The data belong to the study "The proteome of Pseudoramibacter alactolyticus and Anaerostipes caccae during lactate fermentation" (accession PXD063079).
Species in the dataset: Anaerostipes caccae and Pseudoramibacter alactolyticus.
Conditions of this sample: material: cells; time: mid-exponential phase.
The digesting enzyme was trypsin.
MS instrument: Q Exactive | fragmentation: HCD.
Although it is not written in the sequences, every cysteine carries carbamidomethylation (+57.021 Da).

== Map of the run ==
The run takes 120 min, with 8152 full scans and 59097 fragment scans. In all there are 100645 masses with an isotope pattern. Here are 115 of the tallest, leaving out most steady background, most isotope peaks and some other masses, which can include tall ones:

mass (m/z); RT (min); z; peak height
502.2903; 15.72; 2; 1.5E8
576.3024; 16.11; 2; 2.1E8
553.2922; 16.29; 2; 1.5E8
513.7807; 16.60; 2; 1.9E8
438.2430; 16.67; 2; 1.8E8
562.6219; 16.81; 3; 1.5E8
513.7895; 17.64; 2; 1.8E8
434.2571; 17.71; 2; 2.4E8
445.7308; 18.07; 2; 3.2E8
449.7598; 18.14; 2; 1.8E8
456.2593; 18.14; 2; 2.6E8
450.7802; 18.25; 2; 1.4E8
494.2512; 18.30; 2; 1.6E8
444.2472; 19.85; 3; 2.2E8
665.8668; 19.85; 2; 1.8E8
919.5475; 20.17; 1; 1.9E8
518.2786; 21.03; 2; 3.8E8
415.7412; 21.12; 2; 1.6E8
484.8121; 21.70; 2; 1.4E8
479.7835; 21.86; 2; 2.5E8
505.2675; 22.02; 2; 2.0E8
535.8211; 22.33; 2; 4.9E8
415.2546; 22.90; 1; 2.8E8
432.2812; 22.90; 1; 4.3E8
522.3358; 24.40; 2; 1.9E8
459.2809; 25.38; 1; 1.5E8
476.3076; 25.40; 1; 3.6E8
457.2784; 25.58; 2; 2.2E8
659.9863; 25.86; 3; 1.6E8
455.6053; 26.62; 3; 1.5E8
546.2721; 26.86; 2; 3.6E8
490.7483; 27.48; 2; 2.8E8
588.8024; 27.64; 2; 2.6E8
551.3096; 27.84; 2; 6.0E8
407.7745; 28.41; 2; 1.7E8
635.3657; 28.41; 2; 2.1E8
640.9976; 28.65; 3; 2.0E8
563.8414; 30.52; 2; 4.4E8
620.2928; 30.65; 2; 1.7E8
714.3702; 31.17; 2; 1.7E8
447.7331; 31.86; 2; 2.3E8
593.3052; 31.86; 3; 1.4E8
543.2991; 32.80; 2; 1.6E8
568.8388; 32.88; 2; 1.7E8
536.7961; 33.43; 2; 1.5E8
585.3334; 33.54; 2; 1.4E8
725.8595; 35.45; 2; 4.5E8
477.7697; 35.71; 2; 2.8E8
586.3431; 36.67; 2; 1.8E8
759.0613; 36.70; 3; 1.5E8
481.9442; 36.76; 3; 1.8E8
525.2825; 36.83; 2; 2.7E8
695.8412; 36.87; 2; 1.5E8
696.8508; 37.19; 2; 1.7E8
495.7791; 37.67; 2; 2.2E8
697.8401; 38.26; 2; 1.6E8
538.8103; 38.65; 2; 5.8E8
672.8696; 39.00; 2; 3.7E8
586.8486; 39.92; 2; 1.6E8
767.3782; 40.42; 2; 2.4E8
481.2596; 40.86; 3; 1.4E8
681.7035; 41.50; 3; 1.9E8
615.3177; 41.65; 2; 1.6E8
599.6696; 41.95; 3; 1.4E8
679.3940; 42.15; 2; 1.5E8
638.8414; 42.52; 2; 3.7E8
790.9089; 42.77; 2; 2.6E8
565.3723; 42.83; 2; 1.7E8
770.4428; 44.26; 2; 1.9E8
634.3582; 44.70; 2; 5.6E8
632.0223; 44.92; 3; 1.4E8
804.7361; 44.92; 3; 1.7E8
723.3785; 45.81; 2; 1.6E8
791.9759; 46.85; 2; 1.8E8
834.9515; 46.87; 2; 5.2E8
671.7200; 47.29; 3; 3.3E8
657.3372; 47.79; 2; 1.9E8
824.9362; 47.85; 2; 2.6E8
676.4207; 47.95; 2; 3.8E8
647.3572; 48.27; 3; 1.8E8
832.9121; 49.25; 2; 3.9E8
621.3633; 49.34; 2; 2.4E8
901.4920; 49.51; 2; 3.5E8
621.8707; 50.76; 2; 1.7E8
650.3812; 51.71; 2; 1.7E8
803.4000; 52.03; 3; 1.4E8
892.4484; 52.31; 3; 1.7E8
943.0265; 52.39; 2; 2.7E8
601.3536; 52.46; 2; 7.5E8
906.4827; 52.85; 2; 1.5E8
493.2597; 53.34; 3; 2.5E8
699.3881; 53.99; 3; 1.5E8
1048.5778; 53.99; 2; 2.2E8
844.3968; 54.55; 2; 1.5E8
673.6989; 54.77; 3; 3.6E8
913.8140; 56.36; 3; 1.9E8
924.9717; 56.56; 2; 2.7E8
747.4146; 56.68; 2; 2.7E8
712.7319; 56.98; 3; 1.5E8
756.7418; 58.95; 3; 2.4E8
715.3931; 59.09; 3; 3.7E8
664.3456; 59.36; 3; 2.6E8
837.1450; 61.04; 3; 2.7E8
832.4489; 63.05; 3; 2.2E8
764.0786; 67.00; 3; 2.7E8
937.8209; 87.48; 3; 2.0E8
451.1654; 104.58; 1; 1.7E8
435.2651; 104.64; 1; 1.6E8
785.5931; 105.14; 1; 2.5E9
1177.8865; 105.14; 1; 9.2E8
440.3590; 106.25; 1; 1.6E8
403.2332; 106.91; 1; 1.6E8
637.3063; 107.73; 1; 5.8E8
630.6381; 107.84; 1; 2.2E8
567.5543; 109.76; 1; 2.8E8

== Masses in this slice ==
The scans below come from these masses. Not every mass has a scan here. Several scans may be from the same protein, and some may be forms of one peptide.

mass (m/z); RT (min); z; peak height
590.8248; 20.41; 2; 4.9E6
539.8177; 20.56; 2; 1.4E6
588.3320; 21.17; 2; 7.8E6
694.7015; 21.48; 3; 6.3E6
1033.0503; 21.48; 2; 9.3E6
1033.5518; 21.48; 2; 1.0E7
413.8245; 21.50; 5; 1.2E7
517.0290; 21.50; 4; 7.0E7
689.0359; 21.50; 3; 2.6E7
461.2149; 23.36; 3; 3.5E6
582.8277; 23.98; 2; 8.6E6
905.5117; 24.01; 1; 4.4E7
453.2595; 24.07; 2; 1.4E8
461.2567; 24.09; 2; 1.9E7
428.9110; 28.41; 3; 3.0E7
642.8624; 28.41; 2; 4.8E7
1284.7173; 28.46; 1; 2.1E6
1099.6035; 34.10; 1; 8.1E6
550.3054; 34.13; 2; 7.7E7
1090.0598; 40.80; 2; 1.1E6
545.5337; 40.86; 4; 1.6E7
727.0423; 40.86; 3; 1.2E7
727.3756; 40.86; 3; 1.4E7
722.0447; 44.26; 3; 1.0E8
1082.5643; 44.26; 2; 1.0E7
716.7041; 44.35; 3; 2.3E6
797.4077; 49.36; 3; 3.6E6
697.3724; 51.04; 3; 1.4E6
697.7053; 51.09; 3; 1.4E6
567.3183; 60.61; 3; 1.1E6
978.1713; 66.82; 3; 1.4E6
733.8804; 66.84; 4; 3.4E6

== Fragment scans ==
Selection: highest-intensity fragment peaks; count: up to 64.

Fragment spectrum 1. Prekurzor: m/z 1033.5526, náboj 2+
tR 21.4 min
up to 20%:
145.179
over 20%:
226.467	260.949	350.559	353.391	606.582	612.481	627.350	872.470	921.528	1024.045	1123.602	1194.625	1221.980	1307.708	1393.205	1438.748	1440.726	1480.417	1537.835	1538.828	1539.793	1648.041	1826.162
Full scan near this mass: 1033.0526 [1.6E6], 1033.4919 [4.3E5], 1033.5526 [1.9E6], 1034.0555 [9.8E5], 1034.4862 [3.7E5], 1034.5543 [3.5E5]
Top candidate: GKDNIVMIASDHTRPVPSK at M+1
Conf.: 0.90
Peak identities: 921.53 is y8 | 1194.63 is y11 +ASD | 1307.71 is y12 +I | 1438.75 is y13 +M | 627.35 is b6 | 1024.05 is parent-H2O++

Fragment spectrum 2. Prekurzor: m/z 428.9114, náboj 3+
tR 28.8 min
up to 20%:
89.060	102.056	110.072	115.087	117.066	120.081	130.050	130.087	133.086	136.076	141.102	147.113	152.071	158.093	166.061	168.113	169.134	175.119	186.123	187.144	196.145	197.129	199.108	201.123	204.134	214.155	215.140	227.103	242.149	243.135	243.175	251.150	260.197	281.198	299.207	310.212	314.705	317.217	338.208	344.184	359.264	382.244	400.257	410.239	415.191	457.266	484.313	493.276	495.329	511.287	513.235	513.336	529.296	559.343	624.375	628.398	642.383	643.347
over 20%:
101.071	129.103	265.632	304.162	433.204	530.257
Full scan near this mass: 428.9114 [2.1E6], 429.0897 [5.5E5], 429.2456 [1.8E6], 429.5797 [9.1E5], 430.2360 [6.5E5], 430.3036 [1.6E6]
Top candidate: GKLTIEIPEER
Conf.: 0.99
Peak identities: 175.12 is y1 +R | 304.16 is y2 +E | 433.20 is y3 +E | 530.26 is y4 +P | 265.63 is y4++ | 643.35 is y5 +I | 186.12 is b2 +GK | 299.21 is b3 +L | 400.26 is b4 +T | 513.34 is b5 +I | 642.38 is b6 +E | 158.09 is y1-NH3 | 415.19 is y3-H2O | 513.24 is y4-NH3 | 168.11 is b2-H2O | 281.20 is b3-H2O | 141.10 is b3-H2O++ | 382.24 is b4-H2O | 495.33 is b5-H2O | 624.38 is b6-H2O | 187.14 is internal LT-CO | 197.13 is internal LT-H2O | 199.11 is internal PE-CO | 215.14 is internal LT | 227.10 is internal PE | 243.14 is internal IE | 344.18 is internal TIE | 457.27 is internal LTIE | 102.06 is immonium E

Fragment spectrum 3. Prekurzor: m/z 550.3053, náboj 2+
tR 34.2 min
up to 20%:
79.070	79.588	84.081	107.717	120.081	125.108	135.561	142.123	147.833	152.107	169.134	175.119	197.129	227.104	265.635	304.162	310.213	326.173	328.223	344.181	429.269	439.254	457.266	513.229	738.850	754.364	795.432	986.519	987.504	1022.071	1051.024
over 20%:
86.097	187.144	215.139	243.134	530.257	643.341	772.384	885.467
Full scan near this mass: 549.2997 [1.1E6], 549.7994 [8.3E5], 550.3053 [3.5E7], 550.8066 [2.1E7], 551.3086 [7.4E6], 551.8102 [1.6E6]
Compared with scan 2, the neutral mass is about 185.12 Da lighter. The peaks in common include that scan's y1, y2, y4, y4++ and y5. Moved by the same mass: scan 2's b4 to 215.14 (b2 here), b5 to 328.22 (b3 here), b6 to 457.27 (b4 here).
Top candidate: LTIEIPEER
Conf.: 0.99
Peak identities: 175.12 is y1 +R | 304.16 is y2 +E | 530.26 is y4 +PE | 265.64 is y4++ | 643.34 is y5 +I | 772.38 is y6 +E | 885.47 is y7 +I | 986.52 is y8 +T | 215.14 is b2 +LT | 328.22 is b3 +I | 457.27 is b4 +E | 513.23 is y4-NH3 | 197.13 is b2-H2O | 310.21 is b3-H2O | 439.25 is b4-H2O | 187.14 is a2 | 429.27 is a4 | 227.10 is internal PE | 243.13 is internal IE | 326.17 is internal TIE-H2O | 344.18 is internal TIE | 86.10 is immonium L/I

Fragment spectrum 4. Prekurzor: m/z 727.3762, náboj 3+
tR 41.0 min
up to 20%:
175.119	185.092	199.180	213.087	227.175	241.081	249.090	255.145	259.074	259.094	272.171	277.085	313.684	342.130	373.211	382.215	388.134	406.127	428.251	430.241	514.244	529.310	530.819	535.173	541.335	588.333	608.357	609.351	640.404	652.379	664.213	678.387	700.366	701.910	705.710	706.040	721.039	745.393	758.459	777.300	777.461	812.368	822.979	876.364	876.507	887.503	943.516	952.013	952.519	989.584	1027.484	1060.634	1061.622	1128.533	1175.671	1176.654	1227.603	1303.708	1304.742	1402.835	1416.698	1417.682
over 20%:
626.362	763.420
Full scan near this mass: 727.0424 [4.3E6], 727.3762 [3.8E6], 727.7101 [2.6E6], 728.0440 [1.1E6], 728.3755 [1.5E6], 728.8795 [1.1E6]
Top candidate: M[Oxidation]EEEELVKDALLHPVGTPR at M+1
Conf.: 0.99
Peak identities: 175.12 is y1 +R | 272.17 is y2 +P | 430.24 is y4 +GT | 529.31 is y5 +V | 626.36 is y6 +P | 313.68 is y6++ | 763.42 is y7 +H | 382.22 is y7++ | 876.51 is y8 +L | 989.58 is y9 +L | 1060.63 is y10 +A | 530.82 is y10++ | 1175.67 is y11 +D | 588.33 is y11++ | 652.38 is y12++ +K | 1402.84 is y13 +V | 701.91 is y13++ | 758.46 is y14++ +L | 822.98 is y15++ +E | 887.50 is y16++ +E | 952.01 is y17++ +E | 277.09 is b2 +M[Oxidation]E | 406.13 is b3 +E | 535.17 is b4 +E | 664.21 is b5 +E | 777.30 is b6 +L | 876.36 is b7 +V | 1416.70 is b12 | 255.15 is y2-NH3 | 608.36 is y6-H2O | 373.21 is y7-H2O++ | 943.52 is y17-NH3++ | 213.09 is b2-CH4SO | 259.07 is b2-H2O | 342.13 is b3-CH4SO | 812.37 is b7-CH4SO | 249.09 is a2 | 705.71 is parent-CH4SO+++ | 721.04 is parent-H2O+++ | 199.18 is internal LL-CO | 227.18 is internal LL | 241.08 is internal EE-H2O | 259.09 is internal EE | 388.13 is internal EEE | 428.25 is internal KDAL | 706.04 is parent-CH4SO+++ M+1 | 952.52 is y17++ M+1

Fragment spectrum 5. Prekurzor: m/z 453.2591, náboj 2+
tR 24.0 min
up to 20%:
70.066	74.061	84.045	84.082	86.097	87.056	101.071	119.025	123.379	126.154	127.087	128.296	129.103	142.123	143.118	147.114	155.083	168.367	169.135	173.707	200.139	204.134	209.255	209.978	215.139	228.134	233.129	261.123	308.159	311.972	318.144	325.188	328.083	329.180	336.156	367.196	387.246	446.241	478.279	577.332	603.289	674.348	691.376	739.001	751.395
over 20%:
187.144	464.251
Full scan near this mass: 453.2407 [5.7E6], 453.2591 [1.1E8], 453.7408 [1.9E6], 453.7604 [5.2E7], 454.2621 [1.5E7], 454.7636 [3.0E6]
Top candidate: TINLPYGK
Conf.: 0.99
Peak identities: 147.11 is y1 +K | 204.13 is y2 +G | 367.20 is y3 +Y | 464.25 is y4 +P | 577.33 is y5 +L | 691.38 is y6 +N | 215.14 is b2 +TI | 329.18 is b3 +N | 129.10 is y1-H2O | 446.24 is y4-H2O | 674.35 is y6-NH3 | 74.06 is a1 | 187.14 is a2 | 200.14 is internal IN-CO | 228.13 is internal IN | 233.13 is internal PY-CO | 261.12 is internal PY | 318.14 is internal PYG | 325.19 is internal NLP | 70.07 is immonium P | 84.08 is immonium K-NH3 | 86.10 is immonium L/I | 87.06 is immonium N

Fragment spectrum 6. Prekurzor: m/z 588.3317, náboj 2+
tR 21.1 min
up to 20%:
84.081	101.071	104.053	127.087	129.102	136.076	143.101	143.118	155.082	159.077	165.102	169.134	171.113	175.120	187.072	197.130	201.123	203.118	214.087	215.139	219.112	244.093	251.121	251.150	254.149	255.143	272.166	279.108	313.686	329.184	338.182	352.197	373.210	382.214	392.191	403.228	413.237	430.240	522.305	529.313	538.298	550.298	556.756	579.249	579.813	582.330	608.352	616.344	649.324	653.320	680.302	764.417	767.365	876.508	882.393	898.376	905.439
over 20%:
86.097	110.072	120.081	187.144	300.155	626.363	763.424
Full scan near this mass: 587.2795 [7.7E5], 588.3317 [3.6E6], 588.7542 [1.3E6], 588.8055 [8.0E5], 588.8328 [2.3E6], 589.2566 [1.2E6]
Top candidate: DALLHPVGTPR
Conf.: 0.99
Peak identities: 175.12 is y1 +R | 430.24 is y4 +GTP | 529.31 is y5 +V | 626.36 is y6 +P | 313.69 is y6++ | 763.42 is y7 +H | 382.21 is y7++ | 876.51 is y8 +L | 187.07 is b2 +DA | 300.16 is b3 +L | 413.24 is b4 +L | 550.30 is b5 +H | 255.14 is y2-NH3 | 608.35 is y6-H2O | 373.21 is y7-H2O++ | 522.31 is y10-NH3++ | 159.08 is a2 | 272.17 is a3 | 579.81 is parent-NH3++ | 169.13 is internal PV-CO | 197.13 is internal PV | 251.15 is internal LH | 254.15 is internal PVG | 86.10 is immonium L/I | 110.07 is immonium H

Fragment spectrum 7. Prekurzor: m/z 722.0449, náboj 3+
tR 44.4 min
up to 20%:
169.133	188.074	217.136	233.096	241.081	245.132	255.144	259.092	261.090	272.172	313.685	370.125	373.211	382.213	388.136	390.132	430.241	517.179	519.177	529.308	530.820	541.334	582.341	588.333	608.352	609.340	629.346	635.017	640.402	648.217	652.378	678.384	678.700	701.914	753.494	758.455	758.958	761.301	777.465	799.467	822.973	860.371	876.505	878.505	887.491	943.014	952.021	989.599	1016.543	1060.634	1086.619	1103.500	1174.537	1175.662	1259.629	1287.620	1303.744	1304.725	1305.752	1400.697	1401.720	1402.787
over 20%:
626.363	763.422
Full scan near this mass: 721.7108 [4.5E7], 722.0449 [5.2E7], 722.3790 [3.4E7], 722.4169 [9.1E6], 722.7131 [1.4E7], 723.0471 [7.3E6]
Top candidate: MEEEELVKDALLHPVGTPR at M+1
Conf.: 0.99
Peak identities: 272.17 is y2 +PR | 430.24 is y4 +GT | 529.31 is y5 +V | 626.36 is y6 +P | 313.69 is y6++ | 763.42 is y7 +H | 382.21 is y7++ | 876.51 is y8 +L | 989.60 is y9 +L | 1060.63 is y10 +A | 530.82 is y10++ | 1175.66 is y11 +D | 588.33 is y11++ | 1303.74 is y12 +K | 652.38 is y12++ | 701.91 is y13++ +V | 758.46 is y14++ +L | 822.97 is y15++ +E | 887.49 is y16++ +E | 952.02 is y17++ +E | 635.02 is y17+++ | 1016.54 is y18++ +E | 261.09 is b2 +ME | 390.13 is b3 +E | 519.18 is b4 +E | 648.22 is b5 +E | 761.30 is b6 +L | 860.37 is b7 +V | 1103.50 is b9 +KD | 1174.54 is b10 +A | 1287.62 is b11 +L | 1400.70 is b12 +L | 255.14 is y2-NH3 | 608.35 is y6-H2O | 609.34 is y6-NH3 | 373.21 is y7-H2O++ | 878.51 is y16-H2O++ | 943.01 is y17-H2O++ | 233.10 is a2 | 241.08 is internal EE-H2O | 259.09 is internal EE | 370.13 is internal EEE-H2O | 388.14 is internal EEE | 517.18 is internal EEEE | 758.96 is y14++ M+1

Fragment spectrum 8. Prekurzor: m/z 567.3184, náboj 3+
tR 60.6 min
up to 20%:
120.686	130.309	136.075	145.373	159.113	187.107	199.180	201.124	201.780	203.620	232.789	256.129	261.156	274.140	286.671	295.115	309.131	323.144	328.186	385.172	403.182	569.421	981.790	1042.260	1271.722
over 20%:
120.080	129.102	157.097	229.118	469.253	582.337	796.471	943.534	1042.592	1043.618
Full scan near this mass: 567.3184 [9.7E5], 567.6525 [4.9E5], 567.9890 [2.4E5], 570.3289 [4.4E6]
Top candidate: GVSSVEVVFTILHAGGK
Conf.: 0.90
Peak identities: 261.16 is y3 +GGK | 469.25 is y5 +HA | 582.34 is y6 +L | 796.47 is y8 +TI | 943.53 is y9 +F | 1042.59 is y10 +V | 157.10 is b2 +GV | 187.11 is y2-NH3 | 129.10 is a2 | 201.12 is internal VE-CO | 229.12 is internal VE | 256.13 is internal VSS-H2O | 274.14 is internal VSS | 323.14 is internal HAGG | 328.19 is internal VEV | 403.18 is internal SSVE | 120.08 is immonium F

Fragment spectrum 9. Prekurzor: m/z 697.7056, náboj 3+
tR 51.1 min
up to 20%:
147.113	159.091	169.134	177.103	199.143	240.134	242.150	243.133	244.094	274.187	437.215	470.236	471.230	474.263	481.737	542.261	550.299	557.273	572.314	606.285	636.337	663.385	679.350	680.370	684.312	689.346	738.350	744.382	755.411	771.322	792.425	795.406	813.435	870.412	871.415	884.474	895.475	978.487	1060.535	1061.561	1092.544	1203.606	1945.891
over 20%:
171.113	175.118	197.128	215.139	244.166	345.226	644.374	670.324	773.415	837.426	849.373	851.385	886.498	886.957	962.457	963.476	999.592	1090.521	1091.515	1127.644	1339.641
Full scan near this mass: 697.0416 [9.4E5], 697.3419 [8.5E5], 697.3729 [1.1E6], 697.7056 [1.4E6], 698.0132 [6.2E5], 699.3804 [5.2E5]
Top candidate: KGEYGADQIQILEGLEAVR at M+2
Conf.: 0.99
Peak identities: 175.12 is y1 +R | 274.19 is y2 +V | 345.23 is y3 +A | 474.26 is y4 +E | 644.37 is y6 +GL | 773.42 is y7 +E | 886.50 is y8 +L | 999.59 is y9 +I | 1127.64 is y10 +Q | 606.29 is b6 | 849.37 is b8 +DQ | 962.46 is b9 +I | 481.74 is b9++ | 1090.52 is b10 +Q | 1203.61 is b11 +I | 755.41 is y7-H2O | 171.11 is internal GL | 215.14 is internal LE-CO | 242.15 is internal QI | 243.13 is internal LE | 244.09 is internal DQ | 1091.52 is b10 M+1

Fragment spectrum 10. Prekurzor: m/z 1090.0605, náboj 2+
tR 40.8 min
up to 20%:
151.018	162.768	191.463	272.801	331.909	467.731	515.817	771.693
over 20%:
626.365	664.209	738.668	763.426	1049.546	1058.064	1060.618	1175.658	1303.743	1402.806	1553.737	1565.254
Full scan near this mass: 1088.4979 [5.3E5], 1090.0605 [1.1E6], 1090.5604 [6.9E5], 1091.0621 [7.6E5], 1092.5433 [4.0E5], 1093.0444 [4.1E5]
Relative to scan 6, this peptide measures about 1003.46 Da heavier. Shared peaks include that scan's y6 and y7. Moved by the same mass: that scan's b5 to 1553.74 (b13 here).
Top candidate: M[Oxidation]EEEELVKDALLHPVGTPR
Conf.: 0.90
Peak identities: 626.37 is y6 | 763.43 is y7 +H | 1060.62 is y10 +ALL | 1175.66 is y11 +D | 1303.74 is y12 +K | 1402.81 is y13 +V | 664.21 is b5 | 1553.74 is b13

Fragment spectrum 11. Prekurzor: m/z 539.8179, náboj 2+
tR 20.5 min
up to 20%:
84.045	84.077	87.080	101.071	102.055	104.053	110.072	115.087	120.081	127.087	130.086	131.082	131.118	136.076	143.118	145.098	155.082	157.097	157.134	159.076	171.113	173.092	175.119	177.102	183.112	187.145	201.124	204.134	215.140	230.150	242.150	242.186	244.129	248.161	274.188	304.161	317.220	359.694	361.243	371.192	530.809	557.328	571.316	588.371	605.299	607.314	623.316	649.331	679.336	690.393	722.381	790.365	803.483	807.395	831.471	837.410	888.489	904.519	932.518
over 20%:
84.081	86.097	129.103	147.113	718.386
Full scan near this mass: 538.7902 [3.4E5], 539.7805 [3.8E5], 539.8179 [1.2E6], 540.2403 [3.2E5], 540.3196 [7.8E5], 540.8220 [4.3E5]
Top candidate: LRETAFLTK
Conf.: 0.90
Peak identities: 147.11 is y1 +K | 248.16 is y2 +T | 361.24 is y3 +L | 571.32 is b5 | 718.39 is b6 +F | 359.69 is b6++ | 831.47 is b7 +L | 932.52 is b8 +T | 129.10 is y1-H2O | 130.09 is y1-NH3 | 230.15 is y2-H2O | 690.39 is a6 | 904.52 is a8 | 530.81 is parent-H2O++ | 84.05 is immonium E-H2O | 84.08 is immonium K-NH3 | 86.10 is immonium L/I | 102.06 is immonium E | 120.08 is immonium F

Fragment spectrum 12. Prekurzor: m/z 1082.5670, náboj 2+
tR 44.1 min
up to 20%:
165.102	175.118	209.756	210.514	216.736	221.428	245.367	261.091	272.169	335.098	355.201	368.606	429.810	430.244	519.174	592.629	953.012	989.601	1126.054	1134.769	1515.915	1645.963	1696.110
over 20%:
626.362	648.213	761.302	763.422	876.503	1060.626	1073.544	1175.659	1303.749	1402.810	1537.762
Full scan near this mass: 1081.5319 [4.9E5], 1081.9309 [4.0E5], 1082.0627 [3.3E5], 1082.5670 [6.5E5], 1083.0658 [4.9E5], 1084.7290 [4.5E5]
Top candidate: MEEEELVKDALLHPVGTPR at M+1
Conf.: 0.99
Peak identities: 175.12 is y1 +R | 272.17 is y2 +P | 430.24 is y4 +GT | 626.36 is y6 +PV | 763.42 is y7 +H | 876.50 is y8 +L | 989.60 is y9 +L | 1060.63 is y10 +A | 1175.66 is y11 +D | 1303.75 is y12 +K | 1402.81 is y13 +V | 1515.92 is y14 +L | 261.09 is b2 +ME | 519.17 is b4 +EE | 648.21 is b5 +E | 761.30 is b6 +L | 1537.76 is b13 | 1073.54 is parent-NH3++ | 355.20 is internal PVGT

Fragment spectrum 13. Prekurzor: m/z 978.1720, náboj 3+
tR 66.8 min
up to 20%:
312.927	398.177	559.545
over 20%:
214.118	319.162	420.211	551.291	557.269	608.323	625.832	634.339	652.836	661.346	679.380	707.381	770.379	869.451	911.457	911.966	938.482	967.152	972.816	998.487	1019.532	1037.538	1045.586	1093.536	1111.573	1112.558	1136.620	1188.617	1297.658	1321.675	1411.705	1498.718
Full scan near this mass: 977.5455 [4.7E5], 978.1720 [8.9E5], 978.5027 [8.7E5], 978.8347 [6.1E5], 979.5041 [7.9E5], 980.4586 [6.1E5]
Top candidate: VSGGLHGVGSSVVNALSNWLEVNVHTDGK
Conf.: 0.99
Peak identities: 319.16 is y3 +DGK | 420.21 is y4 +T | 557.27 is y5 +H | 770.38 is y7 +NV | 869.45 is y8 +V | 998.49 is y9 +E | 1111.57 is y10 +L | 1297.66 is y11 +W | 1411.71 is y12 +N | 1498.72 is y13 +S | 551.29 is b6 | 608.32 is b7 +G | 707.38 is b8 +V | 938.48 is b11 +GSS | 1037.54 is b12 +V | 1136.62 is b13 +V | 625.83 is b14++ +N | 1321.68 is b15 +A | 661.35 is b15++ | 911.46 is b19++ | 1188.62 is b24++ | 1019.53 is b12-H2O | 652.84 is b15-NH3++ | 214.12 is internal VN | 911.97 is b19++ M+1

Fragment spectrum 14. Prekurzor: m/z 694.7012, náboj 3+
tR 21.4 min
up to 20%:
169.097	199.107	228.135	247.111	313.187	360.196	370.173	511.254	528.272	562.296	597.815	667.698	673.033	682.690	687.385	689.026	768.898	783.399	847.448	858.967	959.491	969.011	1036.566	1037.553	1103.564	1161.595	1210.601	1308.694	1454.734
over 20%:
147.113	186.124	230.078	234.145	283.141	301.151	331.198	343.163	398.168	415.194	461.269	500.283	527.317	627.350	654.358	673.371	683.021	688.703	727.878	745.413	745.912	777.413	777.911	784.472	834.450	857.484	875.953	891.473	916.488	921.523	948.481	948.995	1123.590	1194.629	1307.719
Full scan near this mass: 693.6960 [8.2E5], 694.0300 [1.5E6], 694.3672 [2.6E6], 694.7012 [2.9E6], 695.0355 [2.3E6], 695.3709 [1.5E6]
Top candidate: GKDNIVM[Oxidation]IASDHTRPVPSK at M+1
Conf.: 0.99
Peak identities: 147.11 is y1 +K | 234.15 is y2 +S | 331.20 is y3 +P | 527.32 is y5 +PV | 784.47 is y7 +TR | 921.52 is y8 +H | 461.27 is y8++ | 1036.57 is y9 +D | 1123.59 is y10 +S | 562.30 is y10++ | 1194.63 is y11 +A | 597.82 is y11++ | 1307.72 is y12 +I | 654.36 is y12++ | 1454.73 is y13 +M[Oxidation] | 727.88 is y13++ | 777.41 is y14++ +V | 948.48 is y17++ +DNI | 186.12 is b2 +GK | 301.15 is b3 +D | 415.19 is b4 +N | 528.27 is b5 +I | 627.35 is b6 +V | 875.95 is b16++ | 313.19 is y3-H2O | 745.41 is y14-CH4SO++ | 916.49 is y17-CH4SO++ | 169.10 is b2-NH3 | 283.14 is b3-H2O | 398.17 is b4-NH3 | 511.25 is b5-NH3 | 768.90 is b14-H2O++ | 959.49 is b18-NH3++ | 500.28 is a5 | 673.03 is parent-CH4SO+++ | 688.70 is parent-NH3+++ | 228.14 is internal NI | 230.08 is internal DN | 247.11 is internal VM[Oxidation] | 343.16 is internal DNI | 360.20 is internal IVM[Oxidation] | 673.37 is parent-CH4SO+++ M+1 | 745.91 is y14-CH4SO++ M+1 | 777.91 is y14++ M+1

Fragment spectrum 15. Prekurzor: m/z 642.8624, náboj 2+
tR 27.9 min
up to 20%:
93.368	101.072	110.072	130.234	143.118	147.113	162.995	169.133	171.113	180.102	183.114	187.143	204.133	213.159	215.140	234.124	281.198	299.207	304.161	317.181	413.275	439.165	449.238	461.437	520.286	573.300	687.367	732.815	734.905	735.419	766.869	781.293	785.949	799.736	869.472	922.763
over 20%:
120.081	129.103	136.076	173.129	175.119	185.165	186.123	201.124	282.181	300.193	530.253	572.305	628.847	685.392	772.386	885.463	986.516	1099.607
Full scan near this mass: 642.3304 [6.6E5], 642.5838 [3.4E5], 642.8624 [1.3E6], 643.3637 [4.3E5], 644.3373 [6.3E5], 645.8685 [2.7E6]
The same neutral mass as scan 2, at another charge. Recurring here: scan 2's b2, b3, y1, y2 and y4.
Top candidate: GKLTIEIPEER
Conf.: 0.99
Peak identities: 175.12 is y1 +R | 304.16 is y2 +E | 530.25 is y4 +PE | 772.39 is y6 +EI | 885.46 is y7 +I | 986.52 is y8 +T | 1099.61 is y9 +L | 186.12 is b2 +GK | 299.21 is b3 +L | 281.20 is b3-H2O | 282.18 is b3-NH3

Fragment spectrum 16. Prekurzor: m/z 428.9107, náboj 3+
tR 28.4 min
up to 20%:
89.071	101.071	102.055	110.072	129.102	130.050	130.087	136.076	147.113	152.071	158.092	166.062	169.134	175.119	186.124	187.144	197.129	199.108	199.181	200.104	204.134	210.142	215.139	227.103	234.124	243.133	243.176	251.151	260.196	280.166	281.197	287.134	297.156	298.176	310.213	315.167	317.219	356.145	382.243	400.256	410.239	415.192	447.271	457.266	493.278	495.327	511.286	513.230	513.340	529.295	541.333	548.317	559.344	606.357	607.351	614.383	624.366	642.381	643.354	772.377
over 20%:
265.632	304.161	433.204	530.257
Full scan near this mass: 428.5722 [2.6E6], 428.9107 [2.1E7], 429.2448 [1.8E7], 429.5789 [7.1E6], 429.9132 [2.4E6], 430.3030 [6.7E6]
Same neutral mass as scan 15, at another charge. The peaks in common include that scan's b2, y1, y2, y4 and y6.
Top candidate: GKLTIEIPEER
Conf.: 0.99
Peak identities: 175.12 is y1 +R | 304.16 is y2 +E | 433.20 is y3 +E | 530.26 is y4 +P | 265.63 is y4++ | 772.38 is y6 +EI | 186.12 is b2 +GK | 400.26 is b4 +LT | 513.34 is b5 +I | 642.38 is b6 +E | 158.09 is y1-NH3 | 287.13 is y2-NH3 | 415.19 is y3-H2O | 513.23 is y4-NH3 | 281.20 is b3-H2O | 382.24 is b4-H2O | 495.33 is b5-H2O | 624.37 is b6-H2O | 614.38 is a6 | 187.14 is internal LT-CO | 197.13 is internal LT-H2O | 199.11 is internal PE-CO | 215.14 is internal LT | 227.10 is internal PE | 243.13 is internal IE | 356.15 is internal PEE | 457.27 is internal LTIE | 102.06 is immonium E

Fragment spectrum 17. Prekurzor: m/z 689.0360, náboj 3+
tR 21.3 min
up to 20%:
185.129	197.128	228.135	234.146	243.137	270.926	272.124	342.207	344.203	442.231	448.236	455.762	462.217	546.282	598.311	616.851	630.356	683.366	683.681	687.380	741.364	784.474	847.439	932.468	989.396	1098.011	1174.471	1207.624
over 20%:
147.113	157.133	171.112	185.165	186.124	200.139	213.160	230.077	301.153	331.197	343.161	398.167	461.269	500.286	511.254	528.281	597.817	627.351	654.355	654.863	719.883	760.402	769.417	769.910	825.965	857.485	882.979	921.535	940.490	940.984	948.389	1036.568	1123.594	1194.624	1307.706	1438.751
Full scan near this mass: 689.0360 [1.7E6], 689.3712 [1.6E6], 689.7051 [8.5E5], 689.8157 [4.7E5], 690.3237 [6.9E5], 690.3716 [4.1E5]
Top candidate: GKDNIVMIASDHTRPVPSK
Conf.: 0.99
Peak identities: 147.11 is y1 +K | 234.15 is y2 +S | 331.20 is y3 +P | 342.21 is y6++ +RPV | 784.47 is y7 +T | 921.54 is y8 +H | 461.27 is y8++ | 1036.57 is y9 +D | 1123.59 is y10 +S | 1194.62 is y11 +A | 597.82 is y11++ | 1307.71 is y12 +I | 654.36 is y12++ | 1438.75 is y13 +M | 719.88 is y13++ | 769.42 is y14++ +V | 825.97 is y15++ +I | 882.98 is y16++ +N | 940.49 is y17++ +D | 186.12 is b2 +GK | 301.15 is b3 +D | 528.28 is b5 +NI | 627.35 is b6 +V | 760.40 is y14-H2O++ | 398.17 is b4-NH3 | 511.25 is b5-NH3 | 741.36 is b7-NH3 | 500.29 is a5 | 683.37 is parent-NH3+++ | 157.13 is internal IA-CO | 185.13 is internal IA | 185.17 is internal IV-CO | 197.13 is internal PV | 200.14 is internal NI-CO | 213.16 is internal IV | 228.14 is internal NI | 230.08 is internal DN | 343.16 is internal DNI | 344.20 is internal IVM | 442.23 is internal DNIV | 654.86 is y12++ M+1 | 940.98 is y17++ M+1

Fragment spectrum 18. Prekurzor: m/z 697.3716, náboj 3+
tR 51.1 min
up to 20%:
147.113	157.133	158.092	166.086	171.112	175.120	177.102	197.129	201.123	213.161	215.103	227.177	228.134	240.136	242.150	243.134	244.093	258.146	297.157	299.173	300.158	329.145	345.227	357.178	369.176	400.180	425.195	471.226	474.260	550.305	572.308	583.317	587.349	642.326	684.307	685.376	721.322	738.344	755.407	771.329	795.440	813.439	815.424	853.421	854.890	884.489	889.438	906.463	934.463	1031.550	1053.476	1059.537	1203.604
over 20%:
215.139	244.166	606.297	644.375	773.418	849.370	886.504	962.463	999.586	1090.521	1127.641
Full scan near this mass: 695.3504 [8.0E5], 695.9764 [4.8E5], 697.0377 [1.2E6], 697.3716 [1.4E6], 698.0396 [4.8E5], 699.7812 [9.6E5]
Top candidate: KGEYGADQIQILEGLEAVR at M+1
Conf.: 0.99
Peak identities: 175.12 is y1 +R | 345.23 is y3 +AV | 587.35 is y5 +LE | 644.38 is y6 +G | 773.42 is y7 +E | 886.50 is y8 +L | 999.59 is y9 +I | 1127.64 is y10 +Q | 606.30 is b6 | 721.32 is b7 +D | 849.37 is b8 +Q | 425.20 is b8++ | 962.46 is b9 +I | 1090.52 is b10 +Q | 1203.60 is b11 +I | 158.09 is y1-NH3 | 755.41 is y7-H2O | 297.16 is b3-H2O | 934.46 is a9 | 171.11 is internal GL | 215.14 is internal LE-CO | 227.18 is internal IL | 242.15 is internal QI | 243.13 is internal LE | 244.09 is internal DQ | 300.16 is internal LEG | 357.18 is internal DQI

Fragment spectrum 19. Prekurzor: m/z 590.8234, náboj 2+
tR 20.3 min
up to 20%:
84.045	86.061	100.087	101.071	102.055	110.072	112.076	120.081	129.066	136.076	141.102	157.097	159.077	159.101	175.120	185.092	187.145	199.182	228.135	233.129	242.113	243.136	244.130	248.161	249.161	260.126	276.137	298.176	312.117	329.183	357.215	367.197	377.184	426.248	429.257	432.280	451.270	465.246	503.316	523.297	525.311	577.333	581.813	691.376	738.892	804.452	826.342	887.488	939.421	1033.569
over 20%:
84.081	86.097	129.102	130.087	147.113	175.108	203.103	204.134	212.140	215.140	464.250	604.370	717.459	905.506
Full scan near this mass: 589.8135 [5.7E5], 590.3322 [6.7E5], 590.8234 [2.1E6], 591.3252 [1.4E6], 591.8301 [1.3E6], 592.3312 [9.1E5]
Compared with scan 5, this peptide measures about 275.13 Da heavier. Shared peaks include that scan's y1, y2, y3, y4, y5 and y6.
Top candidate: M[Oxidation]KTINLPYGK
Conf.: 0.99
Peak identities: 147.11 is y1 +K | 204.13 is y2 +G | 367.20 is y3 +Y | 464.25 is y4 +P | 577.33 is y5 +L | 691.38 is y6 +N | 804.45 is y7 +I | 905.51 is y8 +T | 276.14 is b2 +M[Oxidation]K | 377.18 is b3 +T | 129.10 is y1-H2O | 130.09 is y1-NH3 | 887.49 is y8-H2O | 212.14 is b2-CH4SO | 581.81 is parent-H2O++ | 329.18 is internal TIN | 84.08 is immonium K-NH3 | 86.10 is immonium L/I | 136.08 is immonium Y

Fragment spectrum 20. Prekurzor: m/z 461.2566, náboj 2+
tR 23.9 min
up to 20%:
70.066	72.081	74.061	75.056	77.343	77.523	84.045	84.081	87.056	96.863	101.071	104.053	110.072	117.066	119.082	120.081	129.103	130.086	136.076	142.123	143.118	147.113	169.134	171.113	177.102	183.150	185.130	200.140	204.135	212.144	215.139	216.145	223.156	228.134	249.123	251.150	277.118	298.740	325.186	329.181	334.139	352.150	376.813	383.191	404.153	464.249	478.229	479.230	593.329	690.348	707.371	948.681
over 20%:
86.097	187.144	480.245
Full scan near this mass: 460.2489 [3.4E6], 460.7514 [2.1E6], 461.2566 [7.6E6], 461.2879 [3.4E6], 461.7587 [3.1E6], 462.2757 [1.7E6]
Compared with scan 5, the neutral mass is about 16.00 Da heavier. The peaks in common include scan 5's b2, b3, y1 and y2. Moved by the same mass: scan 5's y4 to 480.25, y5 to 593.33, y6 to 707.37.
Top candidate: TINLP[Oxidation]YGK
Conf.: 0.50
Could also be: none of these, 0.50
Peak identities: 147.11 is y1 +K | 204.14 is y2 +G | 480.25 is y4 +P[Oxidation]Y | 593.33 is y5 +L | 707.37 is y6 +N | 215.14 is b2 +TI | 329.18 is b3 +N | 129.10 is y1-H2O | 130.09 is y1-NH3 | 690.35 is y6-NH3 | 74.06 is a1 | 187.14 is a2 | 200.14 is internal IN-CO | 228.13 is internal IN | 249.12 is internal P[Oxidation]Y-CO | 277.12 is internal P[Oxidation]Y | 334.14 is internal P[Oxidation]YG | 70.07 is immonium P | 84.08 is immonium K-NH3 | 86.10 is immonium L/I | 87.06 is immonium N | 136.08 is immonium Y | 216.15 is b2 M+1

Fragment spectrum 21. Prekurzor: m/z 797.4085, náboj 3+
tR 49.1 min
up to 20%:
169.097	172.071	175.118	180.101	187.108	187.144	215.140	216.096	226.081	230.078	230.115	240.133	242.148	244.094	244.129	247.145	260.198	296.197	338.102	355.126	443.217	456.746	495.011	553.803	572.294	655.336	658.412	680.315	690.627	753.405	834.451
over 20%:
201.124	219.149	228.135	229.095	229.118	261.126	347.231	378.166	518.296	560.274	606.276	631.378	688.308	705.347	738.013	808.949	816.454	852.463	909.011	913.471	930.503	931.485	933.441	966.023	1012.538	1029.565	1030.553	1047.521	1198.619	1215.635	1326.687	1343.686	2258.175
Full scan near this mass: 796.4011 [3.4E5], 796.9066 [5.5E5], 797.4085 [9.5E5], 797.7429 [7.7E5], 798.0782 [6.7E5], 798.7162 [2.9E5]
Top candidate: ENESNLSGEDIREGLTSVISIK
Conf.: 0.90
Peak identities: 260.20 is y2 +IK | 347.23 is y3 +S | 658.41 is y12++ | 808.95 is y15++ +GED | 852.46 is y16++ +S | 909.01 is y17++ +L | 966.02 is y18++ +N | 244.09 is b2 +EN | 226.08 is b2-H2O | 355.13 is b3-H2O | 216.10 is a2

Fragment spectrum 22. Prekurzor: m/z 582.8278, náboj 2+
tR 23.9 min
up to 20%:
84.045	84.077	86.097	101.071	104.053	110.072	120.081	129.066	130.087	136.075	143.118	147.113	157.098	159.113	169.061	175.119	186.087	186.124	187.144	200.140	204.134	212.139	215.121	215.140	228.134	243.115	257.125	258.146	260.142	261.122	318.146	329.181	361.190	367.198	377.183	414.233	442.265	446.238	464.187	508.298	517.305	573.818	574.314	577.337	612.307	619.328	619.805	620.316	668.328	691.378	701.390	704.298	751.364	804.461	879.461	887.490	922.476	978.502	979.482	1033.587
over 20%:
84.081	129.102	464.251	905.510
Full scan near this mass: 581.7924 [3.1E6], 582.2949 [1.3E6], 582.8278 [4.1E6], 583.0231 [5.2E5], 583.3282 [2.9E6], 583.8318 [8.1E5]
Against scan 19, this peptide measures about 15.99 Da lighter. The peaks in common include that scan's y1, y2, y3, y4, y5, y6, y7 and y8. Shifted by that mass: that scan's b2 to 260.14, b3 to 361.19.
Top candidate: MKTINLPYGK
Conf.: 0.99
Peak identities: 147.11 is y1 +K | 204.13 is y2 +G | 367.20 is y3 +Y | 464.25 is y4 +P | 577.34 is y5 +L | 691.38 is y6 +N | 804.46 is y7 +I | 905.51 is y8 +T | 517.31 is y9++ +K | 260.14 is b2 +MK | 361.19 is b3 +T | 129.10 is y1-H2O | 130.09 is y1-NH3 | 186.12 is y2-H2O | 446.24 is y4-H2O | 887.49 is y8-H2O | 508.30 is y9-H2O++ | 243.12 is b2-NH3 | 573.82 is parent-H2O++ | 574.31 is parent-NH3++ | 187.14 is internal TI-CO | 200.14 is internal IN-CO | 215.14 is internal TI | 228.13 is internal IN | 261.12 is internal PY | 318.15 is internal PYG | 329.18 is internal TIN | 442.27 is internal TINL | 84.08 is immonium K-NH3 | 86.10 is immonium L/I | 104.05 is immonium M | 136.08 is immonium Y

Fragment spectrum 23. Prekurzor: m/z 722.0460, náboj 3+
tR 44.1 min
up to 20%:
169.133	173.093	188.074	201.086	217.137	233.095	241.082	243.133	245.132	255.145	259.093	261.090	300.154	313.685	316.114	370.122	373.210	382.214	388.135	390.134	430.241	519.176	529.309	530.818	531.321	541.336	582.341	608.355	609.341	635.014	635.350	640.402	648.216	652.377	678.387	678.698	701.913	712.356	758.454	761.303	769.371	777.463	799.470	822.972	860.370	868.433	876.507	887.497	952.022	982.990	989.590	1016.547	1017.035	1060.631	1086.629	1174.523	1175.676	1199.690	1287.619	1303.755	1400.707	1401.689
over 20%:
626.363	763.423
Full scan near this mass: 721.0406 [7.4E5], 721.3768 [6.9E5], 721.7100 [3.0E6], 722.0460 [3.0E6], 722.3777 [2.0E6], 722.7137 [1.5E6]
Top candidate: MEEEELVKDALLHPVGTPR at M+1
Conf.: 0.99
Peak identities: 430.24 is y4 | 529.31 is y5 +V | 626.36 is y6 +P | 313.69 is y6++ | 763.42 is y7 +H | 382.21 is y7++ | 876.51 is y8 +L | 989.59 is y9 +L | 1060.63 is y10 +A | 530.82 is y10++ | 1303.76 is y12 +KD | 652.38 is y12++ | 701.91 is y13++ +V | 758.45 is y14++ +L | 822.97 is y15++ +E | 887.50 is y16++ +E | 952.02 is y17++ +E | 635.01 is y17+++ | 1016.55 is y18++ +E | 261.09 is b2 +ME | 390.13 is b3 +E | 519.18 is b4 +E | 648.22 is b5 +E | 761.30 is b6 +L | 860.37 is b7 +V | 1174.52 is b10 +KDA | 1287.62 is b11 +L | 1400.71 is b12 +L | 255.15 is y2-NH3 | 608.36 is y6-H2O | 609.34 is y6-NH3 | 373.21 is y7-H2O++ | 233.10 is a2 | 241.08 is internal EE-H2O | 243.13 is internal EL | 259.09 is internal EE | 300.15 is internal DAL | 370.12 is internal EEE-H2O | 388.14 is internal EEE | 531.32 is y10++ M+1 | 635.35 is y17+++ M+1

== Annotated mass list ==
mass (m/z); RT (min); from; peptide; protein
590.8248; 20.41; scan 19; M[Oxidation]KTINLPYGK; Uncharacterized protein (B0MCQ2)
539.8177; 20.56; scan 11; LRETAFLTK; gyrB
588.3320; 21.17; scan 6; DALLHPVGTPR; Uncharacterized protein (B0MCQ2)
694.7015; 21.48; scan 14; GKDNIVM[Oxidation]IASDHTRPVPSK at M+1; Uncharacterized protein (B0MCQ2)
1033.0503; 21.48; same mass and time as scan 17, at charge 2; GKDNIVMIASDHTRPVPSK; Uncharacterized protein (B0MCQ2)
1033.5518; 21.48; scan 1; GKDNIVMIASDHTRPVPSK at M+1; Uncharacterized protein (B0MCQ2)
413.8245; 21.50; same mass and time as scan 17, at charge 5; GKDNIVMIASDHTRPVPSK; Uncharacterized protein (B0MCQ2)
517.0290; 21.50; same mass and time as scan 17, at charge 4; GKDNIVMIASDHTRPVPSK; Uncharacterized protein (B0MCQ2)
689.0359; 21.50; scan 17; GKDNIVMIASDHTRPVPSK; Uncharacterized protein (B0MCQ2)
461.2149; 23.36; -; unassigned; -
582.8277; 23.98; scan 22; MKTINLPYGK; Uncharacterized protein (B0MCQ2)
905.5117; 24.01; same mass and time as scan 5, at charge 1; TINLPYGK; Uncharacterized protein (B0MCQ2)
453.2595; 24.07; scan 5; TINLPYGK; Uncharacterized protein (B0MCQ2)
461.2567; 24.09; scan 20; TINLP[Oxidation]YGK (uncertain); Uncharacterized protein (B0MCQ2), if the peptide is right
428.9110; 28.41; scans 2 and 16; GKLTIEIPEER; Uncharacterized protein (B0MCQ2)
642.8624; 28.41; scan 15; GKLTIEIPEER; Uncharacterized protein (B0MCQ2)
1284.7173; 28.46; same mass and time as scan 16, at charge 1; GKLTIEIPEER; Uncharacterized protein (B0MCQ2)
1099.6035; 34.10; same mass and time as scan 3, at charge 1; LTIEIPEER; Uncharacterized protein (B0MCQ2)
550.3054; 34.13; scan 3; LTIEIPEER; Uncharacterized protein (B0MCQ2)
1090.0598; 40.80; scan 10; M[Oxidation]EEEELVKDALLHPVGTPR; Uncharacterized protein (B0MCQ2)
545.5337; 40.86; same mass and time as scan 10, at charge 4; M[Oxidation]EEEELVKDALLHPVGTPR; Uncharacterized protein (B0MCQ2)
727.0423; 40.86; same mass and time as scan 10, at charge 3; M[Oxidation]EEEELVKDALLHPVGTPR; Uncharacterized protein (B0MCQ2)
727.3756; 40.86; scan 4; M[Oxidation]EEEELVKDALLHPVGTPR at M+1; Uncharacterized protein (B0MCQ2)
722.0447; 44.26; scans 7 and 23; MEEEELVKDALLHPVGTPR at M+1; Uncharacterized protein (B0MCQ2)
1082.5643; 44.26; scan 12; MEEEELVKDALLHPVGTPR at M+1; Uncharacterized protein (B0MCQ2)
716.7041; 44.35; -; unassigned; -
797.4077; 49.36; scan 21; ENESNLSGEDIREGLTSVISIK; gyrB
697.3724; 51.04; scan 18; KGEYGADQIQILEGLEAVR at M+1; gyrB
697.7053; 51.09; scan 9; KGEYGADQIQILEGLEAVR at M+2; gyrB
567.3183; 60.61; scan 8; GVSSVEVVFTILHAGGK; gyrB
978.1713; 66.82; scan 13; VSGGLHGVGSSVVNALSNWLEVNVHTDGK; gyrB
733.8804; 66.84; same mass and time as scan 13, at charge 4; VSGGLHGVGSSVVNALSNWLEVNVHTDGK; gyrB

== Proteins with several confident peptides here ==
- Scans 1, 2, 3, 4, 5, 6, 7, 10, 12, 14, 15, 16, 17, 19, 22 and 23: 7 peptides of Uncharacterized protein (ANACAC_01344, B0MCQ2, Anaerostipes caccae). These scans cover residues 1-21, 37-55 and 62-80 of its 429 residues. Scan 20 may belong here too.
- Scans 8, 9, 11, 13, 18 and 21: 5 peptides of DNA gyrase subunit B (gyrB, B0MGR6, Anaerostipes caccae). These scans cover residues 6-24, 90-106, 114-142, 193-201 and 309-330 of its 640 residues.